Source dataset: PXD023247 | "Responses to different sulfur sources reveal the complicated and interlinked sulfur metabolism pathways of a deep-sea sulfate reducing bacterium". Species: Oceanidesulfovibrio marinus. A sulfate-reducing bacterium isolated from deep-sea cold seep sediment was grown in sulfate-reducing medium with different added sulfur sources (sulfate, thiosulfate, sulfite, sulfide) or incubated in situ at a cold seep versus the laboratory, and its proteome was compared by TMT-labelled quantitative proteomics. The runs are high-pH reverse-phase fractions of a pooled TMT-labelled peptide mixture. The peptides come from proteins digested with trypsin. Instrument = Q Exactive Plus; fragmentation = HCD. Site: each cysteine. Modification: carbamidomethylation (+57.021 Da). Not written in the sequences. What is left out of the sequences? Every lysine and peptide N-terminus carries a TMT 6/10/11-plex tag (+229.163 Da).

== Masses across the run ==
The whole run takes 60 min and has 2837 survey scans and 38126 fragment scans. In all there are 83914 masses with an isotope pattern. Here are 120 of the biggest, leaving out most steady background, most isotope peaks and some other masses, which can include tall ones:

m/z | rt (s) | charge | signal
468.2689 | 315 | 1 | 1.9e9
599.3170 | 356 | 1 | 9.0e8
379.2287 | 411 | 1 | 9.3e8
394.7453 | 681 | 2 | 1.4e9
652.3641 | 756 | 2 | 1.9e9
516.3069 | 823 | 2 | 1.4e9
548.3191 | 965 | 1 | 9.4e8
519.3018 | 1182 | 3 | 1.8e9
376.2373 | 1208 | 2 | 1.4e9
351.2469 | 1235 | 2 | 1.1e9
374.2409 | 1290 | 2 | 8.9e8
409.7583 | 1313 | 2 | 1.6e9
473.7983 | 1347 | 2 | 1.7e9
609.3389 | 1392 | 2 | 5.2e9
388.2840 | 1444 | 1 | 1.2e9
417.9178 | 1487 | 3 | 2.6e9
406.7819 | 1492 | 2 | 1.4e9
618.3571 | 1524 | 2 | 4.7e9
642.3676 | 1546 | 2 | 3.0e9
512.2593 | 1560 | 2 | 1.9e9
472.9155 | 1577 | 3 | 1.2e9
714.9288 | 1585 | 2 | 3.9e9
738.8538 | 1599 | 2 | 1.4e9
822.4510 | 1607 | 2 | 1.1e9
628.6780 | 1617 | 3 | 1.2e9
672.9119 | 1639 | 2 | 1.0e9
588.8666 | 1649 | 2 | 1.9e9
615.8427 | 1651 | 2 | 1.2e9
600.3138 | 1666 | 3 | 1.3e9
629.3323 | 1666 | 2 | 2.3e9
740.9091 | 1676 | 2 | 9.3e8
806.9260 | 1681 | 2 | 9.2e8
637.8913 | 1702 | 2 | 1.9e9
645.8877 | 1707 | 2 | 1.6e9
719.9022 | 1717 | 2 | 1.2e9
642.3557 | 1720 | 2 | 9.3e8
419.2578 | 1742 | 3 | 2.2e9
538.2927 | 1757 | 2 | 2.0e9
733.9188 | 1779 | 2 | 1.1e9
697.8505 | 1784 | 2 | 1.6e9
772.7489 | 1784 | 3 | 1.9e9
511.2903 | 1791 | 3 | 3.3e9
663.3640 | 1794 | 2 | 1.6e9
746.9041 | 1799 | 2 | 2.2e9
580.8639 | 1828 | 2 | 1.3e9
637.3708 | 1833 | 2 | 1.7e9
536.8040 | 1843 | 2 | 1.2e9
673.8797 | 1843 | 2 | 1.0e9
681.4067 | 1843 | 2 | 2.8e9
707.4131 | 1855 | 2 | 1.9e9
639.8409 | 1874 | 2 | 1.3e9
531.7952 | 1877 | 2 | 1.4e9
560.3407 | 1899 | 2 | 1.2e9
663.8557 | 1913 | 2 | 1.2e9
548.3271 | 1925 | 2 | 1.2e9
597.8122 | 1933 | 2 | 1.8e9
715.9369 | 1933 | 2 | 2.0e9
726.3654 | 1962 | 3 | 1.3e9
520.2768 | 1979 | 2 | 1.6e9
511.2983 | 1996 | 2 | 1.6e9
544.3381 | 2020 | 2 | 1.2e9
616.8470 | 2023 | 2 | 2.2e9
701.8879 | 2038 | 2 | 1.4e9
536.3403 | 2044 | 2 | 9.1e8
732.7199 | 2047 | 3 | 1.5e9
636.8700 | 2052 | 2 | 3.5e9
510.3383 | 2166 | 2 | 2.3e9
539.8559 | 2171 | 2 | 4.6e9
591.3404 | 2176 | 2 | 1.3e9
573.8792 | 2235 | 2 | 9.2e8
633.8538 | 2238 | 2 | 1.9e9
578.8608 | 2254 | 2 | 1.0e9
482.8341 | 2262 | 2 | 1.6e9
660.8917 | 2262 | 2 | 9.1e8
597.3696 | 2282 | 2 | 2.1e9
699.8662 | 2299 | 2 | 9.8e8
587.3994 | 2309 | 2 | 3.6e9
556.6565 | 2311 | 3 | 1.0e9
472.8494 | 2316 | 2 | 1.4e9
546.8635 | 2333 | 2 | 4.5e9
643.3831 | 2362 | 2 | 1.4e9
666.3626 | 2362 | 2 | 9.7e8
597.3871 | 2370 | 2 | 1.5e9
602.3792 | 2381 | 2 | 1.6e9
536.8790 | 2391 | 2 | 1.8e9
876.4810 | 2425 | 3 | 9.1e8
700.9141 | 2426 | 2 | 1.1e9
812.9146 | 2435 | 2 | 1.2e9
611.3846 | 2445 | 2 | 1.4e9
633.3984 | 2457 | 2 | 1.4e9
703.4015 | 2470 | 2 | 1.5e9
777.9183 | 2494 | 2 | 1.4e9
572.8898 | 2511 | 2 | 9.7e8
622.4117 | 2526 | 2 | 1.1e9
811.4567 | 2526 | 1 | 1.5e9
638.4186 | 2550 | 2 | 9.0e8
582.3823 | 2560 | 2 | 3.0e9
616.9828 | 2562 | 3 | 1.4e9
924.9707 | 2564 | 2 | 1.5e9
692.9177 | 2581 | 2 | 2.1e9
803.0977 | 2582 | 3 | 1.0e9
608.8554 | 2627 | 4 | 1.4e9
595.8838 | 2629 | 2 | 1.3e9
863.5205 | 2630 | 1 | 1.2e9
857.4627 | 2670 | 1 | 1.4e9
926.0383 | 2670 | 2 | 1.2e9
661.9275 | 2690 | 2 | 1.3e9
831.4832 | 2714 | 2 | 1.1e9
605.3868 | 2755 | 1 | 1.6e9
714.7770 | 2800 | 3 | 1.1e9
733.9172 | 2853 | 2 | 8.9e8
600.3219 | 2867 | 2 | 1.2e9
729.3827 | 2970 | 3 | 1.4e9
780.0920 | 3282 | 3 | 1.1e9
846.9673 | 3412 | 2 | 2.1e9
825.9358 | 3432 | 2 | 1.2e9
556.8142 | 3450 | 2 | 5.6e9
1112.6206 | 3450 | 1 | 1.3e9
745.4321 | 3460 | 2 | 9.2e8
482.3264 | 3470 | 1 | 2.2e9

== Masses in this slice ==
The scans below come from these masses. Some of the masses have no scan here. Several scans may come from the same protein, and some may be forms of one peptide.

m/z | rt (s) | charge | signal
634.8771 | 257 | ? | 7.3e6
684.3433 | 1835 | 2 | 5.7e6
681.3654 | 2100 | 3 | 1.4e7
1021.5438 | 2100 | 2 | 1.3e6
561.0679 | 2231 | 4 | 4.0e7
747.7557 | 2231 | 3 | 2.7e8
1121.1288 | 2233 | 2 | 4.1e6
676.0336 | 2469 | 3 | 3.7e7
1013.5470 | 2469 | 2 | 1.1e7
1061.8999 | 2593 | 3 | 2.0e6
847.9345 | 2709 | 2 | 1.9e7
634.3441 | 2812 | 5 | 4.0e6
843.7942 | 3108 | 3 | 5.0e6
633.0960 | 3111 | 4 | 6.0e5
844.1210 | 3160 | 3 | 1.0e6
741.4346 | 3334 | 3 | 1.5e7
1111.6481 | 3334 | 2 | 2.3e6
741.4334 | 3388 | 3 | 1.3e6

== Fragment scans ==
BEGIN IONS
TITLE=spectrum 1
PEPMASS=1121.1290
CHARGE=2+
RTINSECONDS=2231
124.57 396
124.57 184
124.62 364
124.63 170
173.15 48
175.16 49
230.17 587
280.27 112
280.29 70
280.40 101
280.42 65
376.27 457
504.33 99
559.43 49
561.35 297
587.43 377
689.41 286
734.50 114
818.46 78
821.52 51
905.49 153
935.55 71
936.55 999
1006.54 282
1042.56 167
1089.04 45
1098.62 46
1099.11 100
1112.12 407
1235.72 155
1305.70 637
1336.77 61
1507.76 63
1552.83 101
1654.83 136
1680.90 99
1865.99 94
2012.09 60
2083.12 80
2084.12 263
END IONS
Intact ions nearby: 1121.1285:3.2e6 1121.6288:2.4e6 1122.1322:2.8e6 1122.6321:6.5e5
Marked peaks: y1 +K 376.27, y2 +Q 504.33, y3 +G 561.35, y4 +Q 689.41, y5 +E 818.46, y6 +S 905.49, y7 +T 1006.54, y9 +WI 1305.70, y11 +SD 1507.76, y12 +F 1654.83, b1 +K 587.43, b2 +F 734.50, b3 +S 821.52, b4 +D 936.55, b6 +WI 1235.72, b7 +T 1336.77, b9 +SE 1552.83, b10 +Q 1680.90, b12 +GQ 1865.99, a1 559.43, parent-H2O 2+ 1112.12, tag ion 230.17
Putative peptide: KFSDWITSEQGQK - confident
Source protein: Tungsten ABC transporter substrate-binding protein (DQK91_04890, A0A6P1ZKL6)

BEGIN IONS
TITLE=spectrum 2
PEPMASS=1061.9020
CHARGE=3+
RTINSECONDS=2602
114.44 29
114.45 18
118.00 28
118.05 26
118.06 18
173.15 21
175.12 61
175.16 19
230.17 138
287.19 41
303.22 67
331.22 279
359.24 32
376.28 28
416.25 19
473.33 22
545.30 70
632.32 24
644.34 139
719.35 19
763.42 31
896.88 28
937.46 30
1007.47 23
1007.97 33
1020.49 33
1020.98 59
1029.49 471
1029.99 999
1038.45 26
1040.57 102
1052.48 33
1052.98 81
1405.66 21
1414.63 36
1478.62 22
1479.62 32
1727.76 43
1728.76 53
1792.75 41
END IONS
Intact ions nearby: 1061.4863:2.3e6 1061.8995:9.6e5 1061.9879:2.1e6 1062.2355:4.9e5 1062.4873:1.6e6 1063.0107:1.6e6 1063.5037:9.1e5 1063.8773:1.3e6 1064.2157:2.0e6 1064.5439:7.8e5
Marked peaks: y1 +K 376.28, parent-CH4SO 3+ 1040.57, tag ion 230.17
Putative peptide: AAGM(ox)ELPDKQEWYVQTGQGMLK - doubtful; AAGMELPDKQEWYVQTGQGM(ox)LK - doubtful; IGHQHVSHDDAVLRELSTNTLGLERR isolated at M+1 - doubtful
Source protein: Tungsten ABC transporter substrate-binding protein (DQK91_04890, A0A6P1ZKL6), if the peptide is right

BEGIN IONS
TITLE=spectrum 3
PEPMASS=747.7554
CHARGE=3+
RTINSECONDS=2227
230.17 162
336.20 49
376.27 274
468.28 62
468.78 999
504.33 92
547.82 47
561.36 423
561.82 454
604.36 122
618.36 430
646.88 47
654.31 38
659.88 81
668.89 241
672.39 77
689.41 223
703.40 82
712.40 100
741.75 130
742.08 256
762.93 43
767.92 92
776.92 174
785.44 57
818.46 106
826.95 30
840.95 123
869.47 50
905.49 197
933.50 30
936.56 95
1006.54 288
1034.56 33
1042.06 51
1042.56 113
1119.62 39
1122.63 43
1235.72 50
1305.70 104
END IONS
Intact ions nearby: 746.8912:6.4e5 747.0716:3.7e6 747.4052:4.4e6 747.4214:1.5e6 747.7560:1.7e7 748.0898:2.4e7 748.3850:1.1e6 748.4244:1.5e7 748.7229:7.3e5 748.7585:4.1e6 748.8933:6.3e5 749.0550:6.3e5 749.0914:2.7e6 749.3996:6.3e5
The same neutral mass as scan 1, at another charge and at about the same time. Recurring here: scan 1's y1, y2, y3, y4, y5, y6, y7 and y9.
Marked peaks: y1 +K 376.27, y2 +Q 504.33, y3 +G 561.36, y4 +Q 689.41, y5 +E 818.46, y6 +S 905.49, y7 +T 1006.54, y8 +I 1119.62, y9 +W 1305.70, b4 936.56, b4 2+ 468.78, b5 +W 1122.63, b5 2+ 561.82, b6 +I 1235.72, b6 2+ 618.36, b7 2+ +T 668.89, b8 2+ +S 712.40, b9 2+ +E 776.92, b10 2+ +Q 840.95, b11 2+ +G 869.47, b12 2+ +Q 933.50, y4-NH3 672.39, b7-H2O 2+ 659.88, b8-H2O 2+ 703.40, b9-H2O 2+ 767.92, parent-H2O 3+ 741.75, parent-NH3 3+ 742.08, tag ion 230.17
Putative peptide: KFSDWITSEQGQK - confident
Source protein: Tungsten ABC transporter substrate-binding protein (DQK91_04890, A0A6P1ZKL6)

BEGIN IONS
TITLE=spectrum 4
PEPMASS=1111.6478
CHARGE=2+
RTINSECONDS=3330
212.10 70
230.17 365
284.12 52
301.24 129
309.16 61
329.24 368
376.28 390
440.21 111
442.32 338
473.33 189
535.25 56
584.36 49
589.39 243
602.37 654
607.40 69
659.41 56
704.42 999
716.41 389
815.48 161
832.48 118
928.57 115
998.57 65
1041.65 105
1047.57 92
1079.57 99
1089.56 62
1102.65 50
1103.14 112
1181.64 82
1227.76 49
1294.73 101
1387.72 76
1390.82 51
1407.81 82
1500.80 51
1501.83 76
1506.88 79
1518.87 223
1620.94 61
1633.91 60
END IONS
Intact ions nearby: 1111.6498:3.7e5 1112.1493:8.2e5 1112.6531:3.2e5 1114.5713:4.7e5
Marked peaks: y1 +K 376.28, y3 +PE 602.37, y4 +N 716.41, y5 +V 815.48, y6 +I 928.57, y7 +I 1041.65, y9 +SV 1227.76, y10 +Y 1390.82, y11 +Q 1518.87, y12 +N(deam) 1633.91, b1 +V 329.24, b2 +L 442.32, b3 +F 589.39, b4 +N(deam) 704.42, b5 +Q 832.48, b8 +YSV 1181.64, b9 +I 1294.73, b10 +I 1407.81, b11 +V 1506.88, y3-H2O 584.36, a1 301.24, parent-H2O 2+ 1102.65, parent-NH3 2+ 1103.14, int NP 212.10, int VNPE 440.21, tag ion 230.17
Putative peptide: VLFN(deam)QYSVIIVNPEK - confident
Source protein: Tungsten ABC transporter substrate-binding protein (DQK91_04890, A0A6P1ZKL6)

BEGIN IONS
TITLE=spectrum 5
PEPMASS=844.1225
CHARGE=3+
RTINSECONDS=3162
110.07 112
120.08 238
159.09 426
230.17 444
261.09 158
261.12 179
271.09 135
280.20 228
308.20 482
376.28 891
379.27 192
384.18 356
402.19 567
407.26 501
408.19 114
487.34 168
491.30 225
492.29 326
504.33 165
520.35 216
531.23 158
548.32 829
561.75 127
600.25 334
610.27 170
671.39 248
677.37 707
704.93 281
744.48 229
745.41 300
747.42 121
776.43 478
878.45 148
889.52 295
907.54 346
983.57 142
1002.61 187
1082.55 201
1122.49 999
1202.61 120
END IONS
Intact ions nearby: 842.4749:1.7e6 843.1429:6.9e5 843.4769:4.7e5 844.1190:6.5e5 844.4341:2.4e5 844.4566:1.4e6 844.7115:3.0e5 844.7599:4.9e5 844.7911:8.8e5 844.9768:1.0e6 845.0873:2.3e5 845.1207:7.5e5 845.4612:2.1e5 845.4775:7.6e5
Marked peaks: y1 +K 376.28, y2 +D 491.30, y3 +G 548.32, y4 +E 677.37, y5 +V 776.43, y6 +L 889.52, y7 +I 1002.61, y11 2+ 704.93, b8 1122.49, int PPL 308.20, int PPLV 407.26, int PPLVI 520.35, tag ion 230.17
Putative peptide: YEAENN(deam)GNPPLVILVEGDK - leaning; YEAEN(deam)NGNPPLVILVEGDK - doubtful; YEAENNGN(deam)PPLVILVEGDK - doubtful
The fragments leave the site open.
Source protein: Tungsten ABC transporter substrate-binding protein (DQK91_04890, A0A6P1ZKL6)

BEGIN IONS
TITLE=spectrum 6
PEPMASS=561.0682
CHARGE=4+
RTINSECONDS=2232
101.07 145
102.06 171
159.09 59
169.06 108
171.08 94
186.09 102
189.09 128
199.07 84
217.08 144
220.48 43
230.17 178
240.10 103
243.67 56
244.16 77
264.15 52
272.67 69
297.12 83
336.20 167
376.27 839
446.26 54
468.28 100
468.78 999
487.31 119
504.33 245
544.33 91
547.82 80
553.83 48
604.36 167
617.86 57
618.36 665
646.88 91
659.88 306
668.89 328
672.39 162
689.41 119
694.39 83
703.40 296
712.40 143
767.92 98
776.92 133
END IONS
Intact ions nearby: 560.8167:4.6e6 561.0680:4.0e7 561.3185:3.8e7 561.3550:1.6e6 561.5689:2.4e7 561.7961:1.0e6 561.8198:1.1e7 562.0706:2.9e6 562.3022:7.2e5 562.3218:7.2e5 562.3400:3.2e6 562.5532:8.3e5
The same neutral mass as scan 1, in a different charge state and at about the same time. Recurring here: that scan's y1, y2 and y4.
Marked peaks: y1 +K 376.27, y2 +Q 504.33, y4 +QG 689.41, b4 2+ 468.78, b6 2+ +WI 618.36, b7 2+ +T 668.89, b8 2+ +S 712.40, b9 2+ +E 776.92, y2-NH3 487.31, y2-NH3 2+ 244.16, y3-NH3 544.33, y3-NH3 2+ 272.67, y4-NH3 672.39, b7-H2O 2+ 659.88, b8-H2O 2+ 703.40, b9-H2O 2+ 767.92, int TS-H2O 171.08, int QG 186.09, int TS 189.09, int SE-H2O 199.07, int SE 217.08, Imm-Q 101.07, Imm-E 102.06, Imm-W 159.09, tag ion 230.17
Putative peptide: KFSDWITSEQGQK - confident
Source protein: Tungsten ABC transporter substrate-binding protein (DQK91_04890, A0A6P1ZKL6)

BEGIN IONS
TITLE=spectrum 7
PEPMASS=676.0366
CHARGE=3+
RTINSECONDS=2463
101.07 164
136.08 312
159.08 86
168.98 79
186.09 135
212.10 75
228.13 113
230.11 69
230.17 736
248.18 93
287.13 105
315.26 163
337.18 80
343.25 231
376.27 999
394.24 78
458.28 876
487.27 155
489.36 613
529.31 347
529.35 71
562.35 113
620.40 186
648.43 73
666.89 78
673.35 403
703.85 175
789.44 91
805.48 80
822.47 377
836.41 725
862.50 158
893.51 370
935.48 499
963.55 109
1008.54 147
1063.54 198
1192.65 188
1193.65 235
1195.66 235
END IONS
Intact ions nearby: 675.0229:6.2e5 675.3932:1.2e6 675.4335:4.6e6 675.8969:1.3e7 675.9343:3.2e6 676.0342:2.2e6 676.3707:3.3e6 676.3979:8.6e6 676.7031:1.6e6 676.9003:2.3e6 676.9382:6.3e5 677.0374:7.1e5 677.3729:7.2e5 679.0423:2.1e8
Marked peaks: y1 +K 376.27, y2 +L 489.36, y3 +M 620.40, y5 +QG 805.48, y6 +G 862.50, y7 +T 963.55, b2 +QE 487.27, b3 +W 673.35, b4 +Y 836.41, b5 +V 935.48, b6 +Q 1063.54, int TG 159.08, int GQ 186.09, int QT-H2O 212.10, int VQ 228.13, int QT 230.11, int QTG 287.13, Imm-Q 101.07, Imm-Y 136.08, tag ion 230.17
Putative peptide: QEWYVQTGQGMLK - confident
Source protein: Tungsten ABC transporter substrate-binding protein (DQK91_04890, A0A6P1ZKL6)
Likely also present: LDAPYWK, charge 2, m/z 675.89; its peaks: b2 458.28, b3 529.31, y2 562.35, b5 789.44, y4 822.47, y5 893.51, y6 1008.54

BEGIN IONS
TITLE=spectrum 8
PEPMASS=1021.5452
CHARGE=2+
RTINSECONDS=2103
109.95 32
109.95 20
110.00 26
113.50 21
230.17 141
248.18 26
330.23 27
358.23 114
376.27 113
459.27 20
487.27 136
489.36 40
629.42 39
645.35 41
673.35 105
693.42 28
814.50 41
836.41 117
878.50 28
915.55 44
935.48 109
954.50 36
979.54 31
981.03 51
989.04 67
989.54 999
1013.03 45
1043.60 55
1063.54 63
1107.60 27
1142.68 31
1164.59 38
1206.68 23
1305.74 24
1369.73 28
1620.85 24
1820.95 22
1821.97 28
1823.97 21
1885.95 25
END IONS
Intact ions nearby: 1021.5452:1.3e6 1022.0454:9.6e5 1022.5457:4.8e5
Compared with scan 7, the neutral mass is about 15.99 Da heavier. Recurring here: scan 7's b2, b3, b4, b5, b6, y1 and y2. Shifted by that mass: scan 7's y6 to 878.50, y7 to 979.54.
Marked peaks: y1 +K 376.27, y2 +L 489.36, y4 +GM(ox) 693.42, y6 +GQ 878.50, y7 +T 979.54, y8 +Q 1107.60, y9 +V 1206.68, y10 +Y 1369.73, b1 +Q 358.23, b2 +E 487.27, b3 +W 673.35, b4 +Y 836.41, b5 +V 935.48, b6 +Q 1063.54, b7 +T 1164.59, y4-CH4SO 629.42, y6-CH4SO 814.50, y7-CH4SO 915.55, y8-CH4SO 1043.60, y9-CH4SO 1142.68, y10-CH4SO 1305.74, y12-CH4SO 1620.85, a1 330.23, a2 459.27, a3 645.35, parent-CH4SO 2+ 989.54, parent-NH3 2+ 1013.03, tag ion 230.17
Putative peptide: QEWYVQTGQGM(ox)LK - confident
Source protein: Tungsten ABC transporter substrate-binding protein (DQK91_04890, A0A6P1ZKL6)

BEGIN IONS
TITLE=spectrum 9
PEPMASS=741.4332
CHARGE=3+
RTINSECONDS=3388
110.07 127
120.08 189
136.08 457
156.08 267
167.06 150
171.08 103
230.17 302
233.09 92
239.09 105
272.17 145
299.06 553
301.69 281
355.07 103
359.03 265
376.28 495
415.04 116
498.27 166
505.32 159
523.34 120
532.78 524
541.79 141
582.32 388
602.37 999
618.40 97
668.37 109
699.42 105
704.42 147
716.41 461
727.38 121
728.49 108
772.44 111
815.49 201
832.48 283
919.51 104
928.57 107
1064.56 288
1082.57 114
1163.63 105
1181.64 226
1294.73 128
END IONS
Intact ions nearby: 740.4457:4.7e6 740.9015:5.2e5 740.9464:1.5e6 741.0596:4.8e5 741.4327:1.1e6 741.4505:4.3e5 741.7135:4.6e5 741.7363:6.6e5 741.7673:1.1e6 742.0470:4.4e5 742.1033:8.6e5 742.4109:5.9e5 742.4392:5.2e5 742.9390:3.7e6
Same neutral mass as scan 4, in a different charge state. The peaks in common include scan 4's b5, b8, b9, y1, y3, y4, y5 and y6.
Marked peaks: y1 +K 376.28, y2 +E 505.32, y3 +P 602.37, y3 2+ 301.69, y4 +N 716.41, y5 +V 815.49, y6 +I 928.57, b4 704.42, b5 +Q 832.48, b7 +YS 1082.57, b8 +V 1181.64, b9 +I 1294.73, b7-H2O 1064.56, b8-H2O 1163.63, Imm-F 120.08, Imm-Y 136.08, tag ion 230.17
Putative peptide: VLFN(deam)QYSVIIVNPEK - fairly confident
Source protein: Tungsten ABC transporter substrate-binding protein (DQK91_04890, A0A6P1ZKL6)

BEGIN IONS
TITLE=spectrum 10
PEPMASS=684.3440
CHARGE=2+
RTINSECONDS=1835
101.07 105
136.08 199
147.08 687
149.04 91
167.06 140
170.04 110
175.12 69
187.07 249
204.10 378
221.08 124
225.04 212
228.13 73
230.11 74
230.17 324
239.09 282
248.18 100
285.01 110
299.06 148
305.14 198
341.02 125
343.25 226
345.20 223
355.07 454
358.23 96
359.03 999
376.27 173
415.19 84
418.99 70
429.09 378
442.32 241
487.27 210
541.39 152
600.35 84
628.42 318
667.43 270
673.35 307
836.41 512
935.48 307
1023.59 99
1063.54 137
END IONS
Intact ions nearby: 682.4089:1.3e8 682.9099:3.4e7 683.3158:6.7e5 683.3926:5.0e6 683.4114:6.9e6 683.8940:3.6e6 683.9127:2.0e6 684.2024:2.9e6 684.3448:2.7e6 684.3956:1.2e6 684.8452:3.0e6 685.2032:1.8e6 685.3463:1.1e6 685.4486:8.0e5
Relative to scan 7, the neutral mass is about 658.41 Da lighter. The peaks in common include scan 7's b2, b3, b4, b5 and b6.
Marked peaks: y1 +Q 147.08, y2 +G 204.10, y3 +T 305.14, b1 +Q 358.23, b2 +E 487.27, b3 +W 673.35, b4 +Y 836.41, b5 +V 935.48, b6 +Q 1063.54, y2-NH3 187.07, y4-H2O 415.19, Imm-Q 101.07, Imm-Y 136.08, tag ion 230.17
Putative peptide: QEWYVQTGQ - confident
Source protein: Tungsten ABC transporter substrate-binding protein (DQK91_04890, A0A6P1ZKL6)

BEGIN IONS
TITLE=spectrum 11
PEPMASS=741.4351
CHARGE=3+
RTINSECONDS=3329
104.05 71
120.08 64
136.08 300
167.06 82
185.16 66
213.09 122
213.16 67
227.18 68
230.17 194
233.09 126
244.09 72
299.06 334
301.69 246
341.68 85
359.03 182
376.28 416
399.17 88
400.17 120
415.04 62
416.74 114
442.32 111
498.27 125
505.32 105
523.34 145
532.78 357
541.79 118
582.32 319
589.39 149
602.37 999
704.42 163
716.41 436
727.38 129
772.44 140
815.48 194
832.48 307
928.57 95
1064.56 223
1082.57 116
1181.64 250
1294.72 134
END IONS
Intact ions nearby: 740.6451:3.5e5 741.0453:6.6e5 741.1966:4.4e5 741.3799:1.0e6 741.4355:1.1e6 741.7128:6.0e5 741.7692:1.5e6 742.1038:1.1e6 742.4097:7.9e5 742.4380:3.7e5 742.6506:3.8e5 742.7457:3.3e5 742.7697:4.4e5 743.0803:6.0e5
Same neutral mass as scan 4, at another charge and at about the same time. Shared peaks include scan 4's b5, b8, b9, y1, y3, y4, y5 and y6.
Marked peaks: y1 +K 376.28, y2 +E 505.32, y3 +P 602.37, y3 2+ 301.69, y4 +N 716.41, y5 +V 815.48, y6 +I 928.57, b2 +VL 442.32, b3 +F 589.39, b4 +N(deam) 704.42, b5 +Q 832.48, b7 +YS 1082.57, b8 +V 1181.64, b9 +I 1294.72, b7-H2O 1064.56, int VI-CO 185.16, int VI 213.16, int II 227.18, int N(deam)Q 244.09, Imm-F 120.08, Imm-Y 136.08, tag ion 230.17
Putative peptide: VLFN(deam)QYSVIIVNPEK - confident
Source protein: Tungsten ABC transporter substrate-binding protein (DQK91_04890, A0A6P1ZKL6)

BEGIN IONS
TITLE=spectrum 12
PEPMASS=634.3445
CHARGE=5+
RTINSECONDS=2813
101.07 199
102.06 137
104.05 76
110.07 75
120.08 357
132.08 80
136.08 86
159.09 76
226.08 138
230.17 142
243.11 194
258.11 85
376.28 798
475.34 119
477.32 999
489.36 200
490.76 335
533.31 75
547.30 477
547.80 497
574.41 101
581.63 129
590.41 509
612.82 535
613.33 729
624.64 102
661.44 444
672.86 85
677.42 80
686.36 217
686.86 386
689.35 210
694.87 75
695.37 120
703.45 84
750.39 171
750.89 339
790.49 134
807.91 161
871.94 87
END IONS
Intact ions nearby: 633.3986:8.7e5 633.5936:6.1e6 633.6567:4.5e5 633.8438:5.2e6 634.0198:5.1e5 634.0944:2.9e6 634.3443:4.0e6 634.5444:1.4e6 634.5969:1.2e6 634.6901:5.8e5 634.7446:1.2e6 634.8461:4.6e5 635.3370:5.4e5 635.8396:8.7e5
Marked peaks: y1 +K 376.28, y2 +L 489.36, y4 +GM 677.42, b5 689.35, Imm-Q 101.07, Imm-E 102.06, Imm-M 104.05, Imm-Y 136.08, Imm-W 159.09, tag ion 230.17
Putative peptide: AAGMELPDKQEWYVQTGQGMLK - tentative
Source protein: Tungsten ABC transporter substrate-binding protein (DQK91_04890, A0A6P1ZKL6), if the peptide is right

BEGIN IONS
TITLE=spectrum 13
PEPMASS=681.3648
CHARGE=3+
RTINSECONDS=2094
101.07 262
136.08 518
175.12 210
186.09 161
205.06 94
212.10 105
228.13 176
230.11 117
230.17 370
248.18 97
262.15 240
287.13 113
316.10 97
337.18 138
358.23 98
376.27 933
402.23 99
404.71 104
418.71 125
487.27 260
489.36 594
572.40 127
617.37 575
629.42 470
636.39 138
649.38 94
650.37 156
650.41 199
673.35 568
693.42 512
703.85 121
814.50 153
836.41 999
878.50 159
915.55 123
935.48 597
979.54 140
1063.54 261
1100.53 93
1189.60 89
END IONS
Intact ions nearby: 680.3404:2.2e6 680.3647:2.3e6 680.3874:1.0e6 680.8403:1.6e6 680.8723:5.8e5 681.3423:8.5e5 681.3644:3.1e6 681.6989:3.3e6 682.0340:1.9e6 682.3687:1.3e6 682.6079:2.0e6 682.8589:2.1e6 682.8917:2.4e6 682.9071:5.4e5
The same neutral mass as scan 8, at another charge and at about the same time. Recurring here: that scan's b4, b5, b6, y1, y2, y4, y6 and y7.
Marked peaks: y1 +K 376.27, y2 +L 489.36, y3 +M(ox) 636.39, y4 +G 693.42, y6 +GQ 878.50, y7 +T 979.54, b1 +Q 358.23, b2 +E 487.27, b3 +W 673.35, b4 +Y 836.41, b5 +V 935.48, b6 +Q 1063.54, y3-CH4SO 572.40, y4-CH4SO 629.42, y6-CH4SO 814.50, y7-CH4SO 915.55, int GQ 186.09, int GM(ox) 205.06, int QT-H2O 212.10, int VQ 228.13, int QT 230.11, int QTG 287.13, Imm-Q 101.07, Imm-Y 136.08, tag ion 230.17
Putative peptide: QEWYVQTGQGM(ox)LK - confident
Source protein: Tungsten ABC transporter substrate-binding protein (DQK91_04890, A0A6P1ZKL6)

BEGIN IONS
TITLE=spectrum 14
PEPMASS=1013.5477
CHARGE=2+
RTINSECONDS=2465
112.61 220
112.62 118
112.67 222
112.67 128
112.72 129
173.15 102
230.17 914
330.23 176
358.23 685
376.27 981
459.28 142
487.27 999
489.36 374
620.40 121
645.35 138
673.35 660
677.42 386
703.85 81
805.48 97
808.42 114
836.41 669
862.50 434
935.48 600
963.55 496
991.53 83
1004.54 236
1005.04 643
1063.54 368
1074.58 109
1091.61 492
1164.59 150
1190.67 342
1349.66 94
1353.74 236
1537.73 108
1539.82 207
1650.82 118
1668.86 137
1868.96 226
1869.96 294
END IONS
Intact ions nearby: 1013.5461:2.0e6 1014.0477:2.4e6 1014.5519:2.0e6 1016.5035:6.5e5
The same neutral mass as scan 7, at another charge and at about the same time. Shared peaks include scan 7's b5, b6, y1, y2, y3, y5, y6 and y7.
Marked peaks: y1 +K 376.27, y2 +L 489.36, y3 +M 620.40, y4 +G 677.42, y5 +Q 805.48, y6 +G 862.50, y7 +T 963.55, y8 +Q 1091.61, y9 +V 1190.67, y10 +Y 1353.74, y11 +W 1539.82, y12 +E 1668.86, b1 +Q 358.23, b2 +E 487.27, b3 +W 673.35, b4 +Y 836.41, b5 +V 935.48, b6 +Q 1063.54, b7 +T 1164.59, b9 +GQ 1349.66, b11 +GM 1537.73, b12 +L 1650.82, y8-NH3 1074.58, a1 330.23, a2 459.28, a3 645.35, a4 808.42, parent-H2O 2+ 1004.54, parent-NH3 2+ 1005.04, tag ion 230.17
Putative peptide: QEWYVQTGQGMLK - confident
Source protein: Tungsten ABC transporter substrate-binding protein (DQK91_04890, A0A6P1ZKL6)

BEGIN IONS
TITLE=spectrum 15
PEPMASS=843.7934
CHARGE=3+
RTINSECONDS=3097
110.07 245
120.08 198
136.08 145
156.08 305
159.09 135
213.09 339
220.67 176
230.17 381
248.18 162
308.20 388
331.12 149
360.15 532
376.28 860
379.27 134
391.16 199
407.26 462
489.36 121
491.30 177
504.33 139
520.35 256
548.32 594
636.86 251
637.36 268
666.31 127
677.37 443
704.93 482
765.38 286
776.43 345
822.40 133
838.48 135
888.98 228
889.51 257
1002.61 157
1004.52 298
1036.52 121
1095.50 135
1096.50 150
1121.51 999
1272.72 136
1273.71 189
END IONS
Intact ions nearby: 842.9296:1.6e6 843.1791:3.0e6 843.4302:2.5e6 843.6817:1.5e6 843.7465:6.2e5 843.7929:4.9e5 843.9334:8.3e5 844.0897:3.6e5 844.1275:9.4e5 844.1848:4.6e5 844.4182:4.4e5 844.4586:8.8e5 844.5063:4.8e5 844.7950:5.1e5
Marked peaks: y1 +K 376.28, y2 +D 491.30, y3 +G 548.32, y4 +E 677.37, y5 +V 776.43, y7 +IL 1002.61, y11 2+ 704.93, b8 1121.51, y14-H2O 2+ 838.48, int PPL 308.20, int PPLV 407.26, int PPLVI 520.35, Imm-Y 136.08, tag ion 230.17
Putative peptide: YEAENNGNPPLVILVEGDK - fairly confident
Source protein: Tungsten ABC transporter substrate-binding protein (DQK91_04890, A0A6P1ZKL6)

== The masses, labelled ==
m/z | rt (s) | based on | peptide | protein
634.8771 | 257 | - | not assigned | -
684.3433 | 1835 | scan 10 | QEWYVQTGQ | Tungsten ABC transporter substrate-binding protein (A0A6P1ZKL6)
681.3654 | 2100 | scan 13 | QEWYVQTGQGM(ox)LK | Tungsten ABC transporter substrate-binding protein (A0A6P1ZKL6)
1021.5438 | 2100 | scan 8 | QEWYVQTGQGM(ox)LK | Tungsten ABC transporter substrate-binding protein (A0A6P1ZKL6)
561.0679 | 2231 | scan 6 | KFSDWITSEQGQK | Tungsten ABC transporter substrate-binding protein (A0A6P1ZKL6)
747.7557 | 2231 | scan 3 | KFSDWITSEQGQK | Tungsten ABC transporter substrate-binding protein (A0A6P1ZKL6)
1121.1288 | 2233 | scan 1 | KFSDWITSEQGQK | Tungsten ABC transporter substrate-binding protein (A0A6P1ZKL6)
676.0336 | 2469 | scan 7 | QEWYVQTGQGMLK | Tungsten ABC transporter substrate-binding protein (A0A6P1ZKL6)
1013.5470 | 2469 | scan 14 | QEWYVQTGQGMLK | Tungsten ABC transporter substrate-binding protein (A0A6P1ZKL6)
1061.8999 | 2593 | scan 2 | AAGM(ox)ELPDKQEWYVQTGQGMLK (only a guess) | Tungsten ABC transporter substrate-binding protein (A0A6P1ZKL6), if the peptide is right
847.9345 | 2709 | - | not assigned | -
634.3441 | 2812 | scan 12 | AAGMELPDKQEWYVQTGQGMLK (uncertain) | Tungsten ABC transporter substrate-binding protein (A0A6P1ZKL6), if the peptide is right
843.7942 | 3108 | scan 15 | YEAENNGNPPLVILVEGDK | Tungsten ABC transporter substrate-binding protein (A0A6P1ZKL6)
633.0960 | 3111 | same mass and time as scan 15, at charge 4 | YEAENNGNPPLVILVEGDK | Tungsten ABC transporter substrate-binding protein (A0A6P1ZKL6)
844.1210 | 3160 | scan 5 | YEAENN(deam)GNPPLVILVEGDK (site uncertain) | Tungsten ABC transporter substrate-binding protein (A0A6P1ZKL6)
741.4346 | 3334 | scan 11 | VLFN(deam)QYSVIIVNPEK | Tungsten ABC transporter substrate-binding protein (A0A6P1ZKL6)
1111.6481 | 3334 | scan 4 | VLFN(deam)QYSVIIVNPEK | Tungsten ABC transporter substrate-binding protein (A0A6P1ZKL6)
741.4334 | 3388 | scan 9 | VLFN(deam)QYSVIIVNPEK | Tungsten ABC transporter substrate-binding protein (A0A6P1ZKL6)

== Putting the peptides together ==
- Scans 1, 3, 4, 5, 6, 7, 8, 9, 10, 11, 13, 14 and 15: 5 peptides of Tungsten ABC transporter substrate-binding protein (DQK91_04890, A0A6P1ZKL6). These scans cover residues 166-178, 200-233 and 244-256 of its 274 residues. Scans 2 and 12 may belong here too.